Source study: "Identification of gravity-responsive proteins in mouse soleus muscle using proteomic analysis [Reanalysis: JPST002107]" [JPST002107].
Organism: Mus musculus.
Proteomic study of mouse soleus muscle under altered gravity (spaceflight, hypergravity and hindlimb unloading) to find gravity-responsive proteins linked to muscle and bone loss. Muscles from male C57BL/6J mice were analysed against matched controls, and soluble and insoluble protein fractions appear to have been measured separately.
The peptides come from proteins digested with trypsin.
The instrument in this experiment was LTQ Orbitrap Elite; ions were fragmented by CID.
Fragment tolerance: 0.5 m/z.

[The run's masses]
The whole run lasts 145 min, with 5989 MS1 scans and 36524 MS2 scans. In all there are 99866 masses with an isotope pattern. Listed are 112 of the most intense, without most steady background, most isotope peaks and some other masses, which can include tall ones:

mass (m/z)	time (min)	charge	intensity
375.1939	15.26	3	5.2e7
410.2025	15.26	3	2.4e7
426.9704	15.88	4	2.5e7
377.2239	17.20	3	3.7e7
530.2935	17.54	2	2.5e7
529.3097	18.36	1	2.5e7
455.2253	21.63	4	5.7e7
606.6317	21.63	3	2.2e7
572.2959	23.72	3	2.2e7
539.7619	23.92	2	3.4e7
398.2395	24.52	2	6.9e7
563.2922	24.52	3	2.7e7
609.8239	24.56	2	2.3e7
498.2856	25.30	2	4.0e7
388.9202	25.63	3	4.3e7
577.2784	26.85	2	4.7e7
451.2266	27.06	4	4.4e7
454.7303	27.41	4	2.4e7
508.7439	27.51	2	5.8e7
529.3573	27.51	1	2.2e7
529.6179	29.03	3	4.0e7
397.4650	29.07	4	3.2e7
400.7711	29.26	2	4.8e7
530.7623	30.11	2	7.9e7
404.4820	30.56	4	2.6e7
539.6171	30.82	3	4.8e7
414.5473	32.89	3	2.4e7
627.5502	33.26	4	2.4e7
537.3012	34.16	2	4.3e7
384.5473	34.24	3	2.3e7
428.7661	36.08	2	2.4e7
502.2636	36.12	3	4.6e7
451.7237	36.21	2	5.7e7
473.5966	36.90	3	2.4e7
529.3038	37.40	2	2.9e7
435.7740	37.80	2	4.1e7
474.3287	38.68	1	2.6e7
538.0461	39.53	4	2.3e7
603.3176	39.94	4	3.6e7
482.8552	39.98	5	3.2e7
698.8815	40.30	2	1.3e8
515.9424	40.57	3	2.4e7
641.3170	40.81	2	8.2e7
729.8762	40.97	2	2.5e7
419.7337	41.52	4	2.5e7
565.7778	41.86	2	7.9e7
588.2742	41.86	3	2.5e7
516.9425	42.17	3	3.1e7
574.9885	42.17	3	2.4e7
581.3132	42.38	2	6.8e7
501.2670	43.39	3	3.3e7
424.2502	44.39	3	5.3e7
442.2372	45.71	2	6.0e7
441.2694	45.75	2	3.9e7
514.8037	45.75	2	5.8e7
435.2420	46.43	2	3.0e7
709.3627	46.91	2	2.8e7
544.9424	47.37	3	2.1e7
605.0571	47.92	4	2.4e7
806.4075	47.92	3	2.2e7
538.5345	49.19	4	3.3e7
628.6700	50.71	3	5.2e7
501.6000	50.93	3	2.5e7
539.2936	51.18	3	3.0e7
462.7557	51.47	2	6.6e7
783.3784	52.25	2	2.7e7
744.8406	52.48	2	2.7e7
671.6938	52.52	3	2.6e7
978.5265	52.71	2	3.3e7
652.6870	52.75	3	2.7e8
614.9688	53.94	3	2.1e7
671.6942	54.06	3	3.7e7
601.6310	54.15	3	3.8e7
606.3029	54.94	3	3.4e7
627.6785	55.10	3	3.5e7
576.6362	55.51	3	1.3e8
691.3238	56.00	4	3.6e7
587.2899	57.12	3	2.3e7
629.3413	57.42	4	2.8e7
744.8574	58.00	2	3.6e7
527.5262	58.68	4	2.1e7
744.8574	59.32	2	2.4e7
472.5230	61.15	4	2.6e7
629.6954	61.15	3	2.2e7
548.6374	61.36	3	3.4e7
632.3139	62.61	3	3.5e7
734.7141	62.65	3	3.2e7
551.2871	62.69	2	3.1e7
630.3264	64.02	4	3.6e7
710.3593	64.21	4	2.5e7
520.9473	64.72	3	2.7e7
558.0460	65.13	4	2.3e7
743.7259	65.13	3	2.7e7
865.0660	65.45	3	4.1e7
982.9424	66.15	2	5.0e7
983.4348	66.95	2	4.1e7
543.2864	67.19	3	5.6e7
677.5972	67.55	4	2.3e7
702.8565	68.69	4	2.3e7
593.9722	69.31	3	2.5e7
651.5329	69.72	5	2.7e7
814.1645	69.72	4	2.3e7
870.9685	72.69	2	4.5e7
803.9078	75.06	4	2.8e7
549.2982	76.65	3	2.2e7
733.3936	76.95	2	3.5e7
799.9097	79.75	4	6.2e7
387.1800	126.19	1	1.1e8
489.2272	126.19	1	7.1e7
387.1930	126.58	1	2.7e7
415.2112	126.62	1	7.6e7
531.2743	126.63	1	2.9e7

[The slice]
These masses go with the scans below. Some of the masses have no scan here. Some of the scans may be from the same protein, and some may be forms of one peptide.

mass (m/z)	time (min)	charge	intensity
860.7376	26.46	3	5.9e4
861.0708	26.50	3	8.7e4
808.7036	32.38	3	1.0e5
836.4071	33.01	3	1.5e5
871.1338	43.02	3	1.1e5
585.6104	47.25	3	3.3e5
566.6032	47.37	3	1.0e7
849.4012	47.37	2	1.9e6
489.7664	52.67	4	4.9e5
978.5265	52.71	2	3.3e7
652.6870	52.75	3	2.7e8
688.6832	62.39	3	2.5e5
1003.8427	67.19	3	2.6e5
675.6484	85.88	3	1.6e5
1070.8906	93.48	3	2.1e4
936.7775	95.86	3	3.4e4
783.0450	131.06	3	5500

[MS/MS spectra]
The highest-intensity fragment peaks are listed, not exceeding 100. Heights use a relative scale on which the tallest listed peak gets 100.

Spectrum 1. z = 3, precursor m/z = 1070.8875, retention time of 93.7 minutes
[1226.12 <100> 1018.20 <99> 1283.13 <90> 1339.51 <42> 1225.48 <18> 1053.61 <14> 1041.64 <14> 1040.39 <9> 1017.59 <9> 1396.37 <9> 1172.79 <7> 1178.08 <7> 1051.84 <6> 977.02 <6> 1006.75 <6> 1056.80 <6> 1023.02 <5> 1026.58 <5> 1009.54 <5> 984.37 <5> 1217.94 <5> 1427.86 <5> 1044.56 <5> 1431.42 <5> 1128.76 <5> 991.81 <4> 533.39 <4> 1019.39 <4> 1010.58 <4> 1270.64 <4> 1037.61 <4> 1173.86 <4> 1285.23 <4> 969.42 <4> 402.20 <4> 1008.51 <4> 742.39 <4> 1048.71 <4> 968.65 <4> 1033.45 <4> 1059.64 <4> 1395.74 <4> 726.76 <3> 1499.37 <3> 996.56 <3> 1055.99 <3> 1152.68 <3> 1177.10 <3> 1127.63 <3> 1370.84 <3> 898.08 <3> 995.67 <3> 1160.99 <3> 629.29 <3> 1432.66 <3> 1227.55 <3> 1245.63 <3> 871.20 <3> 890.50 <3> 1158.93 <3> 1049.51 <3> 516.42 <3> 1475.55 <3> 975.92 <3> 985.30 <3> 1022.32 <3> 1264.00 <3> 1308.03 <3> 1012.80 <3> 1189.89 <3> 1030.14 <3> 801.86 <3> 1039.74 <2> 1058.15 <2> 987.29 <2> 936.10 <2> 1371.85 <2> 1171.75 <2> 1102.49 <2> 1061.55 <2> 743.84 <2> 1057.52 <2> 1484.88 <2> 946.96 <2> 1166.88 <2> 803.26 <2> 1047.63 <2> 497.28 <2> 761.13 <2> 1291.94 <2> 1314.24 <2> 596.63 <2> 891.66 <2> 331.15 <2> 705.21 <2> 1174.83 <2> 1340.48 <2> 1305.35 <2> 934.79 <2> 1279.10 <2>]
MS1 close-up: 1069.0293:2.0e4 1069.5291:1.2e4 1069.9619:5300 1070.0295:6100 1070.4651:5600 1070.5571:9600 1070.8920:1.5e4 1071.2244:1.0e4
Peak identities: 1226.12 is y23²⁺ | 1283.13 is y24²⁺ | 1339.51 is y25²⁺ | 1396.37 is y26²⁺ | 533.39 is b5 | 331.15 is b3-H2O | 402.20 is b4-H2O
Proposed peptide: NFSAIIN[+0.9840]PPQAC[+57.0215]ILAIGASEDKLIPADNEK
Reliability: possible
Next best: NFSAIINPPQ[+0.9840]AC[+57.0215]ILAIGASEDKLIPADNEK - unlikely; NFSAIINPPQAC[+57.0215]ILAIGASEDKLIPADNEK as its M+1 isotope - unlikely
From: Dihydrolipoyllysine-residue acetyltransferase component of pyruvate dehydrogenase complex, mitochondrial (Dlat, Q8BMF4), if the peptide is right

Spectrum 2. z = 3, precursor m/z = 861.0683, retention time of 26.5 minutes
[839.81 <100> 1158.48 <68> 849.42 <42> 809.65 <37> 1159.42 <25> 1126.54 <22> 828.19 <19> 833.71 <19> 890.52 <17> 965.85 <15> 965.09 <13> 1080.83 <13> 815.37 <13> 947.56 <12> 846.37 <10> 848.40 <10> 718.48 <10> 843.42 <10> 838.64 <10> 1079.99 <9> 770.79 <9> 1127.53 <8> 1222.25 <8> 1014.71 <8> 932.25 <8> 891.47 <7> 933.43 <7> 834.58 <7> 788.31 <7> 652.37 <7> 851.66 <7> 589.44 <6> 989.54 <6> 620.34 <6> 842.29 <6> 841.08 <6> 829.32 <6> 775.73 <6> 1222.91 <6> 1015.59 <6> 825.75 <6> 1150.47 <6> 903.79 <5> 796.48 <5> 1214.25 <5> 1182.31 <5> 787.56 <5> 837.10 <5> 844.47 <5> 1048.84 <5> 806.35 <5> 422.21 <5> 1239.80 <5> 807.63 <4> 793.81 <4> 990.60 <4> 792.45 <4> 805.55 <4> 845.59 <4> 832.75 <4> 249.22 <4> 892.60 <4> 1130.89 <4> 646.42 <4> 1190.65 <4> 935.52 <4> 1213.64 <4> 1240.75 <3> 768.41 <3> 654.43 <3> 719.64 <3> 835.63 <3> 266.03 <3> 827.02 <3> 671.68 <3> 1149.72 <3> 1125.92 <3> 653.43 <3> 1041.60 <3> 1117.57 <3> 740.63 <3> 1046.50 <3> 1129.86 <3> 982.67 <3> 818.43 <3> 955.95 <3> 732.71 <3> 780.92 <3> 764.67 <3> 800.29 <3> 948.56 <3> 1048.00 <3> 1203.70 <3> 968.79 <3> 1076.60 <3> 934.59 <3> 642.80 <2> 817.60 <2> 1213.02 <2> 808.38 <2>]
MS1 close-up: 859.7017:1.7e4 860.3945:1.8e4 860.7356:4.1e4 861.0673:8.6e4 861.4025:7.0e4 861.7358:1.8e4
Peak identities: 589.44 is y5 | 718.48 is y6 | 833.71 is y7 | 890.52 is y8 | 989.54 is y9 | 1239.80 is y11 | 770.79 is y13²⁺ | 965.85 is y17²⁺ | 1080.83 is y19²⁺ | 1158.48 is y21²⁺ | 422.21 is b4 | 652.37 is b6 | 1041.60 is b10 | 846.37 is b15²⁺ | 809.65 is y22-H2O³⁺ | 815.37 is y7-H2O or y22³⁺ | 653.43 is b6 13C | 719.64 is y6 13C | 834.58 is y7 13C | 891.47 is y8 13C | 990.60 is y9 13C | 1240.75 is y11 13C
Proposed peptide: HQGVMVGM[+15.9949]GQK[+58.0055]DSYVGDEAQSKR
Reliability: likely
Next best: none
From: Actin, alpha skeletal muscle (Acta1, P68134) (or a close relative), if the peptide is right

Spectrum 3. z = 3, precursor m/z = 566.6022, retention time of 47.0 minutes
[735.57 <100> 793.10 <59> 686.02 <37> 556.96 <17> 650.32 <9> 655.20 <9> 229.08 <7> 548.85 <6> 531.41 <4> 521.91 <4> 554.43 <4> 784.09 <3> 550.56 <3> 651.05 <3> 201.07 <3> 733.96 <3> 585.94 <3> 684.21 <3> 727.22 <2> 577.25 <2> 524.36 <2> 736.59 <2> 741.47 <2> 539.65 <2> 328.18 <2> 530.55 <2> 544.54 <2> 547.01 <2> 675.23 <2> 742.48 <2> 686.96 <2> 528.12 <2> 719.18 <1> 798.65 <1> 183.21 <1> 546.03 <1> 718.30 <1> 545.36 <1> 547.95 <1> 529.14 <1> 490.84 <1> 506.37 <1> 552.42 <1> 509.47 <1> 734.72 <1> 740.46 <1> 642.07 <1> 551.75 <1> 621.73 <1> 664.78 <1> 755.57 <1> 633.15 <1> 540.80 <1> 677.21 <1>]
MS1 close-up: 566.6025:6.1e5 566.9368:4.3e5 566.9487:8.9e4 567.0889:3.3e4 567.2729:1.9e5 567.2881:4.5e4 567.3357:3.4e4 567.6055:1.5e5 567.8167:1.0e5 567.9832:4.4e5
Peak identities: 585.94 is y9²⁺ | 650.32 is y10²⁺ | 686.02 is y11²⁺ | 735.57 is y12²⁺ | 793.10 is y13²⁺ | 201.07 is a2
Proposed peptide: IDVAEEEKYDMEVK
Reliability: confident
Next best: none
From: Troponin I, fast skeletal muscle (Tnni2, P13412)

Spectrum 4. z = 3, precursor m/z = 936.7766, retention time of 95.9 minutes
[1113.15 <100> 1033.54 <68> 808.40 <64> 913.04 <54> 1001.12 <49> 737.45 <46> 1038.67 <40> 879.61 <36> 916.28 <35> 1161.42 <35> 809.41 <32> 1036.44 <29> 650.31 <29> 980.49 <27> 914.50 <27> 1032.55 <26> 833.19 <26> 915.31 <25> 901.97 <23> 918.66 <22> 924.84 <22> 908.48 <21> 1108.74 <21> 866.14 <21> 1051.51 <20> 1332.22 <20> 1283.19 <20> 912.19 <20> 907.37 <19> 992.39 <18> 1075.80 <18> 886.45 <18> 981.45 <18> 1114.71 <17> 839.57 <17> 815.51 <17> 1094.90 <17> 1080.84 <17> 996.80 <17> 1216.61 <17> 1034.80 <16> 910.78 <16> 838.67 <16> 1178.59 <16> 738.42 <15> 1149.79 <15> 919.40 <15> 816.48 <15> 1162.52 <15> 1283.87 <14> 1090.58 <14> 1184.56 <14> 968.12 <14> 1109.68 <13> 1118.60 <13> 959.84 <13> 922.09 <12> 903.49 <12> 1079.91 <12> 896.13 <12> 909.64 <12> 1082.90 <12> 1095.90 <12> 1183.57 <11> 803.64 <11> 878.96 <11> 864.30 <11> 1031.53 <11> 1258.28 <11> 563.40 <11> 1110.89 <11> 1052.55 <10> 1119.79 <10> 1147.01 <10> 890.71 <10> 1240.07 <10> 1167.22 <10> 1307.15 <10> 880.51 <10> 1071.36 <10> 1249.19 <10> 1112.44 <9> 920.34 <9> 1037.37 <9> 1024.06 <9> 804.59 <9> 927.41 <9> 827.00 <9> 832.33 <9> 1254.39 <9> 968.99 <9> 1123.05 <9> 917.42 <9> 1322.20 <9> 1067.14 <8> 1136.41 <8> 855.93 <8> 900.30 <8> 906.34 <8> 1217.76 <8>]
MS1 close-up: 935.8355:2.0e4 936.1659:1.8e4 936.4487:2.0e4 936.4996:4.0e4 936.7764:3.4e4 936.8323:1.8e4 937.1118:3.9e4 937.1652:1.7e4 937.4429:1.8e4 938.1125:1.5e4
Peak identities: 563.40 is y5 | 650.31 is y6 | 737.45 is y7 | 808.40 is y8 | 980.49 is y10 | 1051.51 is y11 | 916.28 is y17²⁺ | 878.96 is b14²⁺ | 914.50 is b15²⁺ | 1123.05 is b20²⁺ | 1033.54 is y11-H2O | 738.42 is y7 13C | 809.41 is y8 13C | 981.45 is y10 13C | 1052.55 is y11 13C
Proposed peptide: EKLC[+57.0215]YVALDFEQEMATAASSSSLEK as its M+1 isotope
Reliability: possible
Next best: [+43.0058]-EKLC[+57.0215]YVALGFEQEM[+15.9949]ATAASSSSLEK - unlikely
More than one sequence is compatible with the scan.
From: Actin, cytoplasmic 2 (Actg1, P63260) (or a close relative), if the peptide is right

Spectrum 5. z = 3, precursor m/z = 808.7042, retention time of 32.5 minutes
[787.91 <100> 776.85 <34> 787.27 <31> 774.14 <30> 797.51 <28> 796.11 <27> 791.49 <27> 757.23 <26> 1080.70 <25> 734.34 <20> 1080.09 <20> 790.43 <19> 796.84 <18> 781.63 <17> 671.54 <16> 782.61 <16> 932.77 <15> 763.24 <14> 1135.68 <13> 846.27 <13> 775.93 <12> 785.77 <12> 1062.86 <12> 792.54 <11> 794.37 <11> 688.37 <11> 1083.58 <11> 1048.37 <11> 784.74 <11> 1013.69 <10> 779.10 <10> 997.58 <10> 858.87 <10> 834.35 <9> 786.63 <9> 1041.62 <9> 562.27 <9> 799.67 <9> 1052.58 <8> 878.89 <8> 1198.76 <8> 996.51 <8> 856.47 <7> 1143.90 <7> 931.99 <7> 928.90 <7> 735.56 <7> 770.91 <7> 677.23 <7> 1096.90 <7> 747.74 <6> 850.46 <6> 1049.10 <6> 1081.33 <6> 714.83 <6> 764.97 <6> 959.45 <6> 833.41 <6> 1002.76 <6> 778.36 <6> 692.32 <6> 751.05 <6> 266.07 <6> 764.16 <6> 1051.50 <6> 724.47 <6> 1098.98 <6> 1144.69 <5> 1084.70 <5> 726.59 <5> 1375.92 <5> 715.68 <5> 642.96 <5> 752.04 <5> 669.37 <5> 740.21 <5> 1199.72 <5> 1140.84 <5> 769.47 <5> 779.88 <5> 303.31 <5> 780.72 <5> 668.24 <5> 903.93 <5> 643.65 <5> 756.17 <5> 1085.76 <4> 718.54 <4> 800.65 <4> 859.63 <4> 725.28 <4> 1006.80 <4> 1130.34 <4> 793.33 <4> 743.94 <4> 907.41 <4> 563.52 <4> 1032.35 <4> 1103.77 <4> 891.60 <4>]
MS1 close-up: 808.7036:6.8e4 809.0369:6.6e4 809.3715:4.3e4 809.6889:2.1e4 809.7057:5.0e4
Peak identities: 562.27 is y5 | 677.23 is y6 | 734.34 is y7 | 833.41 is y8 | 1083.58 is y10 | 692.32 is y12²⁺ | 784.74 is y14²⁺ | 850.46 is y15²⁺ | 878.89 is y16²⁺ | 1051.50 is y19²⁺ | 1080.09 is y20²⁺ | 763.24 is y21³⁺ | 266.07 is b2 | 668.24 is b6 | 856.47 is b8 | 1041.62 is b10 | 671.54 is b12²⁺ | 796.84 is b14²⁺ | 846.27 is b15²⁺ | 931.99 is b17²⁺ | 688.37 is b19³⁺ | 775.93 is y14-H2O²⁺ | 787.27 is b14-H2O²⁺ | 1084.70 is y10 13C
Proposed peptide: HQGVM[+15.9949]VGMGQK[+57.0215]DSYVGDEAQSK
Reliability: likely
Next best: HQGVM[+15.9949]VGMGQKD[+57.0215]SYVGDEAQSK - unlikely
The peaks do not settle the modification site.
From: Actin, alpha skeletal muscle (Acta1, P68134) (or a close relative)

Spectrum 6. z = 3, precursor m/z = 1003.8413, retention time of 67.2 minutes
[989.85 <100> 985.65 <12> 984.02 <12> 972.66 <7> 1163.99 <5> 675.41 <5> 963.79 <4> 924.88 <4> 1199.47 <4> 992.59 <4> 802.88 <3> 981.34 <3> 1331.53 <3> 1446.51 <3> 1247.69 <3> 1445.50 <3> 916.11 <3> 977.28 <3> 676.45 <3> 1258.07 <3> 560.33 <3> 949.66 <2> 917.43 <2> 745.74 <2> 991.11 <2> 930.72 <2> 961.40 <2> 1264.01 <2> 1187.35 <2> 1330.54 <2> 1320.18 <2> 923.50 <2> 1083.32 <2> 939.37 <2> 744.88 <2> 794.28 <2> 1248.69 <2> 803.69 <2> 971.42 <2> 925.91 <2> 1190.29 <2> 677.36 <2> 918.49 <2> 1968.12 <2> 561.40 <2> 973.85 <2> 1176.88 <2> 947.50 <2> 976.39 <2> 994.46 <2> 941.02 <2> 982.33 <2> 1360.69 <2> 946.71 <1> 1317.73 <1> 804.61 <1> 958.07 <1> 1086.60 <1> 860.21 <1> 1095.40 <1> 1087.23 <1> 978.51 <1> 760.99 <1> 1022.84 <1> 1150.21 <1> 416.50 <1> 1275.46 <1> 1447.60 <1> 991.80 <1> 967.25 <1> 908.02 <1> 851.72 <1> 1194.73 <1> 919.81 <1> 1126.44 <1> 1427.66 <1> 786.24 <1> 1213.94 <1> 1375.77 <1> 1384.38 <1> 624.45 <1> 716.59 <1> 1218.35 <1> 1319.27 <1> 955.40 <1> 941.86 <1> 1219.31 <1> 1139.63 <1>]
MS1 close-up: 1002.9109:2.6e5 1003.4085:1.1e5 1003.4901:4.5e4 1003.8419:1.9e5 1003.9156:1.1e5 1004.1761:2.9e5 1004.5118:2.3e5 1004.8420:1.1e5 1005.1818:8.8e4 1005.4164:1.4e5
Peak identities: none made
Proposed peptide: no confident match

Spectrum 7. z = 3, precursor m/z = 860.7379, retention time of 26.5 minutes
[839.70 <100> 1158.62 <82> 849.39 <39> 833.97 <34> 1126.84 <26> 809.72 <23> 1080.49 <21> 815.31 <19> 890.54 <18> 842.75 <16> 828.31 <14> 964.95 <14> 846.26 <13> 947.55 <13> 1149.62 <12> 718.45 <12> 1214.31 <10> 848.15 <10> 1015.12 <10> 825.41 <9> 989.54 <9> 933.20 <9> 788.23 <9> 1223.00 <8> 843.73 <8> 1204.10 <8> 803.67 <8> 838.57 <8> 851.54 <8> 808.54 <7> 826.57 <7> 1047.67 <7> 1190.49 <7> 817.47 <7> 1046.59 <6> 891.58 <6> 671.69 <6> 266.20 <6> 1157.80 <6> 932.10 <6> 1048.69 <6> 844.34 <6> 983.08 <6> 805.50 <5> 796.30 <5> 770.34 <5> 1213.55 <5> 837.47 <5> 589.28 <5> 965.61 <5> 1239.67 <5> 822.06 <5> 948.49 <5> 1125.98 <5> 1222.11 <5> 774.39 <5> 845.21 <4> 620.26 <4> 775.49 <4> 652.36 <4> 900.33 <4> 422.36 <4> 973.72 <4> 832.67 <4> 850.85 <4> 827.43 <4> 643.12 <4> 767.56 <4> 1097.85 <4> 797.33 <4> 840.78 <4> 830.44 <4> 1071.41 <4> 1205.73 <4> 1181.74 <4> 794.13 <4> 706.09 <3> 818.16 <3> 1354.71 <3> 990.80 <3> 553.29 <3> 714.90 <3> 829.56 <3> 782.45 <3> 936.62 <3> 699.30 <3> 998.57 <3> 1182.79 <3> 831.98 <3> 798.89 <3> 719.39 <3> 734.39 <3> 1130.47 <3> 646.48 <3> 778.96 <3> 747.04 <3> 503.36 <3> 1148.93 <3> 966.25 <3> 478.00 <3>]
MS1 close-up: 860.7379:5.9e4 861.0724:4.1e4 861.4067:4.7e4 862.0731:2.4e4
Peak identities: 589.28 is y5 | 718.45 is y6 | 890.54 is y8 | 989.54 is y9 | 1239.67 is y11 | 1354.71 is y12 | 833.97 is y14²⁺ | 936.62 is y16²⁺ | 964.95 is y17²⁺ | 1080.49 is y19²⁺ | 266.20 is b2 | 422.36 is b4 | 553.29 is b5 | 652.36 is b6 | 846.26 is b15²⁺ | 825.41 is y14-H2O²⁺ | 815.31 is y22³⁺ or y7-H2O | 719.39 is y6 13C | 891.58 is y8 13C
Proposed peptide: HQGVMVGM[+15.9949]GQK[+57.0215]DSYVGDEAQSKR
Reliability: likely
Next best: HQGVMVGM[+15.9949]GQKD[+57.0215]SYVGDEAQSKR - unlikely
The peaks do not settle the modification site.
From: Actin, alpha skeletal muscle (Acta1, P68134) (or a close relative), if the peptide is right

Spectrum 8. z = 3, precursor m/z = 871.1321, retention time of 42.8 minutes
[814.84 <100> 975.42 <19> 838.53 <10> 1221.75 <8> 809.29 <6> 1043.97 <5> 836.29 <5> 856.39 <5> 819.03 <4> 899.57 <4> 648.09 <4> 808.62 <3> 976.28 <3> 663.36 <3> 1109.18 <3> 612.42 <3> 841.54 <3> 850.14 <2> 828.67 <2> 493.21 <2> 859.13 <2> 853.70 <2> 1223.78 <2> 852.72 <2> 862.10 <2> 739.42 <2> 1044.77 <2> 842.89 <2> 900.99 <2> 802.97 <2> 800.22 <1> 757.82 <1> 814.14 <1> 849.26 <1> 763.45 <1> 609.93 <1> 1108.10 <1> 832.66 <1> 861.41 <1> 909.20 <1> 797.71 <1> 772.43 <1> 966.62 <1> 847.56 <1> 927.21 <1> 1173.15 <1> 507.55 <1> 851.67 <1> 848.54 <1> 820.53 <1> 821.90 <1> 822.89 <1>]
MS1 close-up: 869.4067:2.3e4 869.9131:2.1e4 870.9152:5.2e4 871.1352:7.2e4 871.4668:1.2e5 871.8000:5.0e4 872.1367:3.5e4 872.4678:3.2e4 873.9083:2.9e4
Peak identities: 899.57 is y7 | 648.09 is y11²⁺ | 975.42 is y17²⁺ | 1043.97 is y18²⁺ | 814.84 is y21³⁺ | 838.53 is y22³⁺ | 663.36 is b6
Proposed peptide: VAPEEHPTLLTEAPLNPK[+57.0215]ANREK
Reliability: unlikely
Next best: VAPEEHPTLLTEAPLNPKANRE[+57.0215]K - unlikely
The peaks do not settle the modification site.
From: Actin, alpha skeletal muscle (Acta1, P68134) (or a close relative), if the peptide is right

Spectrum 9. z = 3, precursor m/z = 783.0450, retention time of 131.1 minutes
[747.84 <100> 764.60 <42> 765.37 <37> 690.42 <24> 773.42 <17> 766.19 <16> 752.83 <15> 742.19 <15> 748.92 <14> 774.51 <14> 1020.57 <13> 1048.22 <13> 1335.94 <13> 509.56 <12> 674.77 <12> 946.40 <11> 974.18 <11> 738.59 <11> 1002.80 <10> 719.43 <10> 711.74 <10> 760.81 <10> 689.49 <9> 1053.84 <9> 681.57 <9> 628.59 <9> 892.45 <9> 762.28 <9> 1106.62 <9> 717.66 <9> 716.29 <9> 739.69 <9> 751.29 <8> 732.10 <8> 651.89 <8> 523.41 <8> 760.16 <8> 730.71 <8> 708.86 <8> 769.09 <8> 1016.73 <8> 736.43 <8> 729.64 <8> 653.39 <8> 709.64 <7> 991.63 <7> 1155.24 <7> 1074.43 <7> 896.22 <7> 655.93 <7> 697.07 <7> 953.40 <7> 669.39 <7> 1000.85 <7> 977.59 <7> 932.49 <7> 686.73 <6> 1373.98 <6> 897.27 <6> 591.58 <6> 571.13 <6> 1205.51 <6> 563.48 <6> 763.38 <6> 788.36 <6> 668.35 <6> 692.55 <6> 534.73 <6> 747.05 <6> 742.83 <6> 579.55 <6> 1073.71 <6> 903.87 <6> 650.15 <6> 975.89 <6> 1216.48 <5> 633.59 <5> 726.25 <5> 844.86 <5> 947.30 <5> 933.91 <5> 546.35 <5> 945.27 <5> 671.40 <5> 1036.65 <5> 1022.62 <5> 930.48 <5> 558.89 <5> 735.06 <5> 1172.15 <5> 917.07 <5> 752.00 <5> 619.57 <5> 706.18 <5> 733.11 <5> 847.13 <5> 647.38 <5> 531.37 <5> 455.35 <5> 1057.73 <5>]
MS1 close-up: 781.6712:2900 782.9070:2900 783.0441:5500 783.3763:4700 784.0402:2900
Peak identities: none made
Proposed peptide: not identified

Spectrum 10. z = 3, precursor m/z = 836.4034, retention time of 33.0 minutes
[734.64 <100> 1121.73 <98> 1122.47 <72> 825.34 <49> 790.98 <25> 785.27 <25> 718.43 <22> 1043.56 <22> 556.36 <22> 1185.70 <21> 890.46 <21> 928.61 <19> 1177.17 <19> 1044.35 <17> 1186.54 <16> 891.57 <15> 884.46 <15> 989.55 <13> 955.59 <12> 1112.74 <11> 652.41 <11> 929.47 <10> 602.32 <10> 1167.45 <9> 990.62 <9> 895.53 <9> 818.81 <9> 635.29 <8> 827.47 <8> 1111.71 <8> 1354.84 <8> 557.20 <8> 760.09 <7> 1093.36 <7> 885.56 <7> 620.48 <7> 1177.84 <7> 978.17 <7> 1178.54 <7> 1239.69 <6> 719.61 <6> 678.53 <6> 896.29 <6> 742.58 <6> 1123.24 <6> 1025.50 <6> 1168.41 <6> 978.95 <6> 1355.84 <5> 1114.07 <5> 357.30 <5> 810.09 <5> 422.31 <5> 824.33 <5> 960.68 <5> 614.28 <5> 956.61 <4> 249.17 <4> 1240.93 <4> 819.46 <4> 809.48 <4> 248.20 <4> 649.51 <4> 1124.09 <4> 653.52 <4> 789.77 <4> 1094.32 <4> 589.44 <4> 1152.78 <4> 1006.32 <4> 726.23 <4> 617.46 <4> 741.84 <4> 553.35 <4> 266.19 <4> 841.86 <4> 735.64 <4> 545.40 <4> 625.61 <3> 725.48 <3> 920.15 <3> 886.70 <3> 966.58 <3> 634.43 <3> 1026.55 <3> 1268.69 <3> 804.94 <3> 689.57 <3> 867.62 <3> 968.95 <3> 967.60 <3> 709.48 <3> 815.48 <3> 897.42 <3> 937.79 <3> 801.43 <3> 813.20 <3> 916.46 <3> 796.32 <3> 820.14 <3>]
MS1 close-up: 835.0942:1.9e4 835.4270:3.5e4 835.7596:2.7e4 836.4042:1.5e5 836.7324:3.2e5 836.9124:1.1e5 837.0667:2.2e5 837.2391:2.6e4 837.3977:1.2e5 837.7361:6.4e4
Peak identities: 589.44 is y5 | 718.43 is y6 | 890.46 is y8 | 989.55 is y9 | 1239.69 is y11 | 620.48 is y11²⁺ | 928.61 is y17²⁺ | 978.17 is y18²⁺ | 1043.56 is y19²⁺ | 1121.73 is y21²⁺ | 1185.70 is y22²⁺ | 790.98 is y22³⁺ | 266.19 is b2 | 422.31 is b4 | 553.35 is b5 | 652.41 is b6 | 709.48 is b7 | 1025.50 is b10 | 1268.69 is b12 | 809.48 is b15²⁺ | 895.53 is b17²⁺ | 1167.45 is b22²⁺ | 815.48 is y7-H2O | 825.34 is y15-H2O²⁺ | 1112.74 is y21-H2O²⁺ | 248.20 is b2-H2O | 249.17 is b2-NH3 | 635.29 is b6-NH3 or b12²⁺ | 653.52 is b6 13C | 719.61 is y6 13C | 990.62 is y9 13C | 1026.55 is b10 13C
Proposed peptide: HQGVMVGMGQKDSYVGDEAQSKR
Reliability: probable
Next best: none
From: Actin, alpha skeletal muscle (Acta1, P68134) (or a close relative)

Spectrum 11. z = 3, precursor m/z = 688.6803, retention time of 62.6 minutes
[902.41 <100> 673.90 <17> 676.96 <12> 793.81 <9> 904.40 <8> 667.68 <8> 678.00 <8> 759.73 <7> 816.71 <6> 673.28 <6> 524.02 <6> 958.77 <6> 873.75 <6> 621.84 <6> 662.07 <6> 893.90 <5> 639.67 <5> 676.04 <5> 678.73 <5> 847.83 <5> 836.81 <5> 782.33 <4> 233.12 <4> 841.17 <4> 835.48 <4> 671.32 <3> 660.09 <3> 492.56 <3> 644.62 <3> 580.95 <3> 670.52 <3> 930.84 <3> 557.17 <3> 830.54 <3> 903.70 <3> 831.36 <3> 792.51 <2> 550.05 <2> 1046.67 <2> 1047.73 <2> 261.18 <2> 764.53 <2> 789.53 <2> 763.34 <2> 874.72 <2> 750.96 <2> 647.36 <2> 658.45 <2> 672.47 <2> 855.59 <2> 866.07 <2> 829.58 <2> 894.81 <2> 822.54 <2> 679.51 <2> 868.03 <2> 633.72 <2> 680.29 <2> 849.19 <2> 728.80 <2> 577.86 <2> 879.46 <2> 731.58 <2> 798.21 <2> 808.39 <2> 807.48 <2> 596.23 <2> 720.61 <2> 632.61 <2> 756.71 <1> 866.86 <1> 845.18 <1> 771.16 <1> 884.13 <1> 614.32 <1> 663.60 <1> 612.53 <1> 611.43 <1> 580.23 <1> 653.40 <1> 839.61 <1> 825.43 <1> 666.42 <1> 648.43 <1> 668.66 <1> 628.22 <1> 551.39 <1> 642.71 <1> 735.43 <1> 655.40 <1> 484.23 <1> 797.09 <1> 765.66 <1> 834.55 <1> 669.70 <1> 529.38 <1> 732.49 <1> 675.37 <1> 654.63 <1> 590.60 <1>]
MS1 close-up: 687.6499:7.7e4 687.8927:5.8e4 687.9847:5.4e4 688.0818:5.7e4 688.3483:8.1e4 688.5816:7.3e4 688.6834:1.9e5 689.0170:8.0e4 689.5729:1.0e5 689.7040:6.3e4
Peak identities: 830.54 is y7 | 621.84 is y11²⁺ | 902.41 is y16²⁺ | 261.18 is b2 | 667.68 is b12²⁺ | 233.12 is a2
Proposed peptide: FLGNNYLEEGPVGN[+0.9840]DIRR
Reliability: likely
Next best: none
From: AMP deaminase 1 (Ampd1, Q3V1D3), if the peptide is right

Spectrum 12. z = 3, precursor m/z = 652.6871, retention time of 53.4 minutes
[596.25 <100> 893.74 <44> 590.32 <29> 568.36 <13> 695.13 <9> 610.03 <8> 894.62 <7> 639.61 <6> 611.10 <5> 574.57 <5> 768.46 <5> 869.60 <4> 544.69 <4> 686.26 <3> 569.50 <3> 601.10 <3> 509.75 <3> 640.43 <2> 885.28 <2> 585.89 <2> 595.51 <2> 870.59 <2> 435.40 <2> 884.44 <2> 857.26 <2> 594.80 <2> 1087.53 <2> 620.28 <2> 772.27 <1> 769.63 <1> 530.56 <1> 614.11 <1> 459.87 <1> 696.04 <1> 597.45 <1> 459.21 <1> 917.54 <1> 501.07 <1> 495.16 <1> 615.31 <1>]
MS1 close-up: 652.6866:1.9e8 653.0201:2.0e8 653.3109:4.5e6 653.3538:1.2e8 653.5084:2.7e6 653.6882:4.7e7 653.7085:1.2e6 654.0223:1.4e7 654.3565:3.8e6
Peak identities: 568.36 is y5 | 639.61 is y6 | 768.46 is y7 | 869.60 is y8 | 893.74 is y16²⁺ | 596.25 is y16³⁺ | 544.69 is b10²⁺ | 695.13 is b13²⁺ | 585.89 is b11-H2O²⁺ | 569.50 is y5 13C | 640.43 is y6 13C | 769.63 is y7 13C | 870.59 is y8 13C
Proposed peptide: VAPEEHPTLLTEAPLNPK
Reliability: probable
Next best: none
From: Actin, alpha skeletal muscle (Acta1, P68134) (or a close relative)

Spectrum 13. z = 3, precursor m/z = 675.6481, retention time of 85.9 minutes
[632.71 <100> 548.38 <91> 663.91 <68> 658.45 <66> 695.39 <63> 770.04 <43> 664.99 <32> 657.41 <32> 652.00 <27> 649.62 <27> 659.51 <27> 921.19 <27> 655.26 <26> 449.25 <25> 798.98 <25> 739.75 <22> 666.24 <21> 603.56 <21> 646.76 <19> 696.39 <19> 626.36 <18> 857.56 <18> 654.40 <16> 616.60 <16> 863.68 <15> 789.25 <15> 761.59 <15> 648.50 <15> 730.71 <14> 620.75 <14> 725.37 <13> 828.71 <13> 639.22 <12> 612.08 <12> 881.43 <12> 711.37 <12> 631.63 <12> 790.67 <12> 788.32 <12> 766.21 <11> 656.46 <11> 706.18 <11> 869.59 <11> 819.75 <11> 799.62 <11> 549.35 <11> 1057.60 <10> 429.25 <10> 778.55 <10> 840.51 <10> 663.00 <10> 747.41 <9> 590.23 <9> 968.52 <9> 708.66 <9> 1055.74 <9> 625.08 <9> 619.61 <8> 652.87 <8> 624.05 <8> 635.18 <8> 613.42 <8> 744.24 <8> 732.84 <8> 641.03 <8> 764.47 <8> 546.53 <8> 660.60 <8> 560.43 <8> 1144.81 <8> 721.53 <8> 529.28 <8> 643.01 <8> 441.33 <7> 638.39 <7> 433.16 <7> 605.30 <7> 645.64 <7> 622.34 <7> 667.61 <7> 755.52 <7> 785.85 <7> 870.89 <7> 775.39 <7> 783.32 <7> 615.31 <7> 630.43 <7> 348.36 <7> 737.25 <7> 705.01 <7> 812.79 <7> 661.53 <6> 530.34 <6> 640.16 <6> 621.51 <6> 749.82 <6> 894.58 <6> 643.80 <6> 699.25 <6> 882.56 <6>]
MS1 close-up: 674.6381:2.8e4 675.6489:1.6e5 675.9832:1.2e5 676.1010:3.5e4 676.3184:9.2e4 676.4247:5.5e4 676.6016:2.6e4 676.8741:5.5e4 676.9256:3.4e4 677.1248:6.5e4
Peak identities: 449.25 is y3 | 548.38 is y4 | 695.39 is y5 | 348.36 is y5²⁺ | 881.43 is y6 | 441.33 is y6²⁺ | 968.52 is y7 | 1055.74 is y8 | 706.18 is y11²⁺ | 798.98 is y12²⁺ | 863.68 is y13²⁺ | 921.19 is y14²⁺ | 429.25 is b4 | 615.31 is b5 | 857.56 is b7 | 1057.60 is b9 | 529.28 is b9²⁺ | 739.75 is b12²⁺ | 789.25 is b13²⁺ | 711.37 is b6-H2O | 549.35 is y4 13C | 696.39 is y5 13C | 882.56 is y6 13C
Proposed peptide: SPDEWNKLSSWFVC[+57.0215]NR
Reliability: confident
Next best: none
From: AMP deaminase 1 (Ampd1, Q3V1D3)

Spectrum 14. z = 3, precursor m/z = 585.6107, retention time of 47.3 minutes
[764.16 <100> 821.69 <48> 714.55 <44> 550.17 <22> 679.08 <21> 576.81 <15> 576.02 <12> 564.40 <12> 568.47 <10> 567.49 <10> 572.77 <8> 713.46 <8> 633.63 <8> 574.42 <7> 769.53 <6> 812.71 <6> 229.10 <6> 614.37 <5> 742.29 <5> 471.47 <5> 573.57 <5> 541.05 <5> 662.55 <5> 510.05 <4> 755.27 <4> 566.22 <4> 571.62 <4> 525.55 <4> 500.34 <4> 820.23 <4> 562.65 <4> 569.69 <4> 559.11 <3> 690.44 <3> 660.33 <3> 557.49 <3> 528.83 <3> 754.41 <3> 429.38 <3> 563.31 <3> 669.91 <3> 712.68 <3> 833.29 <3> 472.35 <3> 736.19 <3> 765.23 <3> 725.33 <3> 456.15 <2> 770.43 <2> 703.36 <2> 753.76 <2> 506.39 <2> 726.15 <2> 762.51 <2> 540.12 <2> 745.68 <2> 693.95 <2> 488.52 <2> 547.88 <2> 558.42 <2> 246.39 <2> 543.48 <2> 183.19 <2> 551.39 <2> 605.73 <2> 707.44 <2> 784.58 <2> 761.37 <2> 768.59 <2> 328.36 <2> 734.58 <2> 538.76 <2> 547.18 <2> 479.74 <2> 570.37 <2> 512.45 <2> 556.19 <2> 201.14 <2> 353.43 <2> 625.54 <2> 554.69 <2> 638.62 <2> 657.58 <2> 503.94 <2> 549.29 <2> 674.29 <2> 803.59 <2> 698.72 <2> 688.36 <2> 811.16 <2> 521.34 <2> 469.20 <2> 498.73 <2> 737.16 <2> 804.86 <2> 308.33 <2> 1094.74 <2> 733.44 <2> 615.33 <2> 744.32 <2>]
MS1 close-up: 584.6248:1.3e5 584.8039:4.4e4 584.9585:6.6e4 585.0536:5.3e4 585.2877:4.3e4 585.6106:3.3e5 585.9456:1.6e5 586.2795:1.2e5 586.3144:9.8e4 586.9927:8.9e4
Peak identities: none made
Proposed peptide: not identified

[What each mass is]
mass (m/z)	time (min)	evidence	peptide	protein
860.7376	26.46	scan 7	HQGVMVGM[+15.9949]GQK[+57.0215]DSYVGDEAQSKR (uncertain)	Acta1 (or a close relative), if the peptide is right
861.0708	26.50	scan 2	HQGVMVGM[+15.9949]GQK[+58.0055]DSYVGDEAQSKR (uncertain)	Acta1 (or a close relative), if the peptide is right
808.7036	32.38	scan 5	HQGVM[+15.9949]VGMGQK[+57.0215]DSYVGDEAQSK (site uncertain)	Acta1 (or a close relative)
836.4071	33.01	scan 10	HQGVMVGMGQKDSYVGDEAQSKR	Acta1 (or a close relative)
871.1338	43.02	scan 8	VAPEEHPTLLTEAPLNPK[+57.0215]ANREK (only a guess)	Acta1 (or a close relative), if the peptide is right
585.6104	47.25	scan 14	unlabelled	-
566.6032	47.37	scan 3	IDVAEEEKYDMEVK	Tnni2
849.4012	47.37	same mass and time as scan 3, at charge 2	IDVAEEEKYDMEVK	Tnni2
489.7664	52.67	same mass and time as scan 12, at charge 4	VAPEEHPTLLTEAPLNPK	Acta1 (or a close relative)
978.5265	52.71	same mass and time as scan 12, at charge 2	VAPEEHPTLLTEAPLNPK	Acta1 (or a close relative)
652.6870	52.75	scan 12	VAPEEHPTLLTEAPLNPK	Acta1 (or a close relative)
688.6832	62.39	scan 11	FLGNNYLEEGPVGN[+0.9840]DIRR (uncertain)	Ampd1, if the peptide is right
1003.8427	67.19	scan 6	unlabelled	-
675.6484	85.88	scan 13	SPDEWNKLSSWFVC[+57.0215]NR	Ampd1
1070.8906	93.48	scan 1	NFSAIIN[+0.9840]PPQAC[+57.0215]ILAIGASEDKLIPADNEK (uncertain)	Dlat, if the peptide is right
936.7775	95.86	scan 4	EKLC[+57.0215]YVALDFEQEMATAASSSSLEK as its M+1 isotope (only a guess)	Actg1 (or a close relative), if the peptide is right
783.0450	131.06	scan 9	unlabelled	-

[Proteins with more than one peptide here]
- Scans 5, 10 and 12: 3 peptides of Actin, alpha skeletal muscle (Acta1, P68134). These scans cover residues 42-64 and 98-115 of its 377 residues. Each could also come from a close relative. Scans 2, 7 and 8 may belong here too.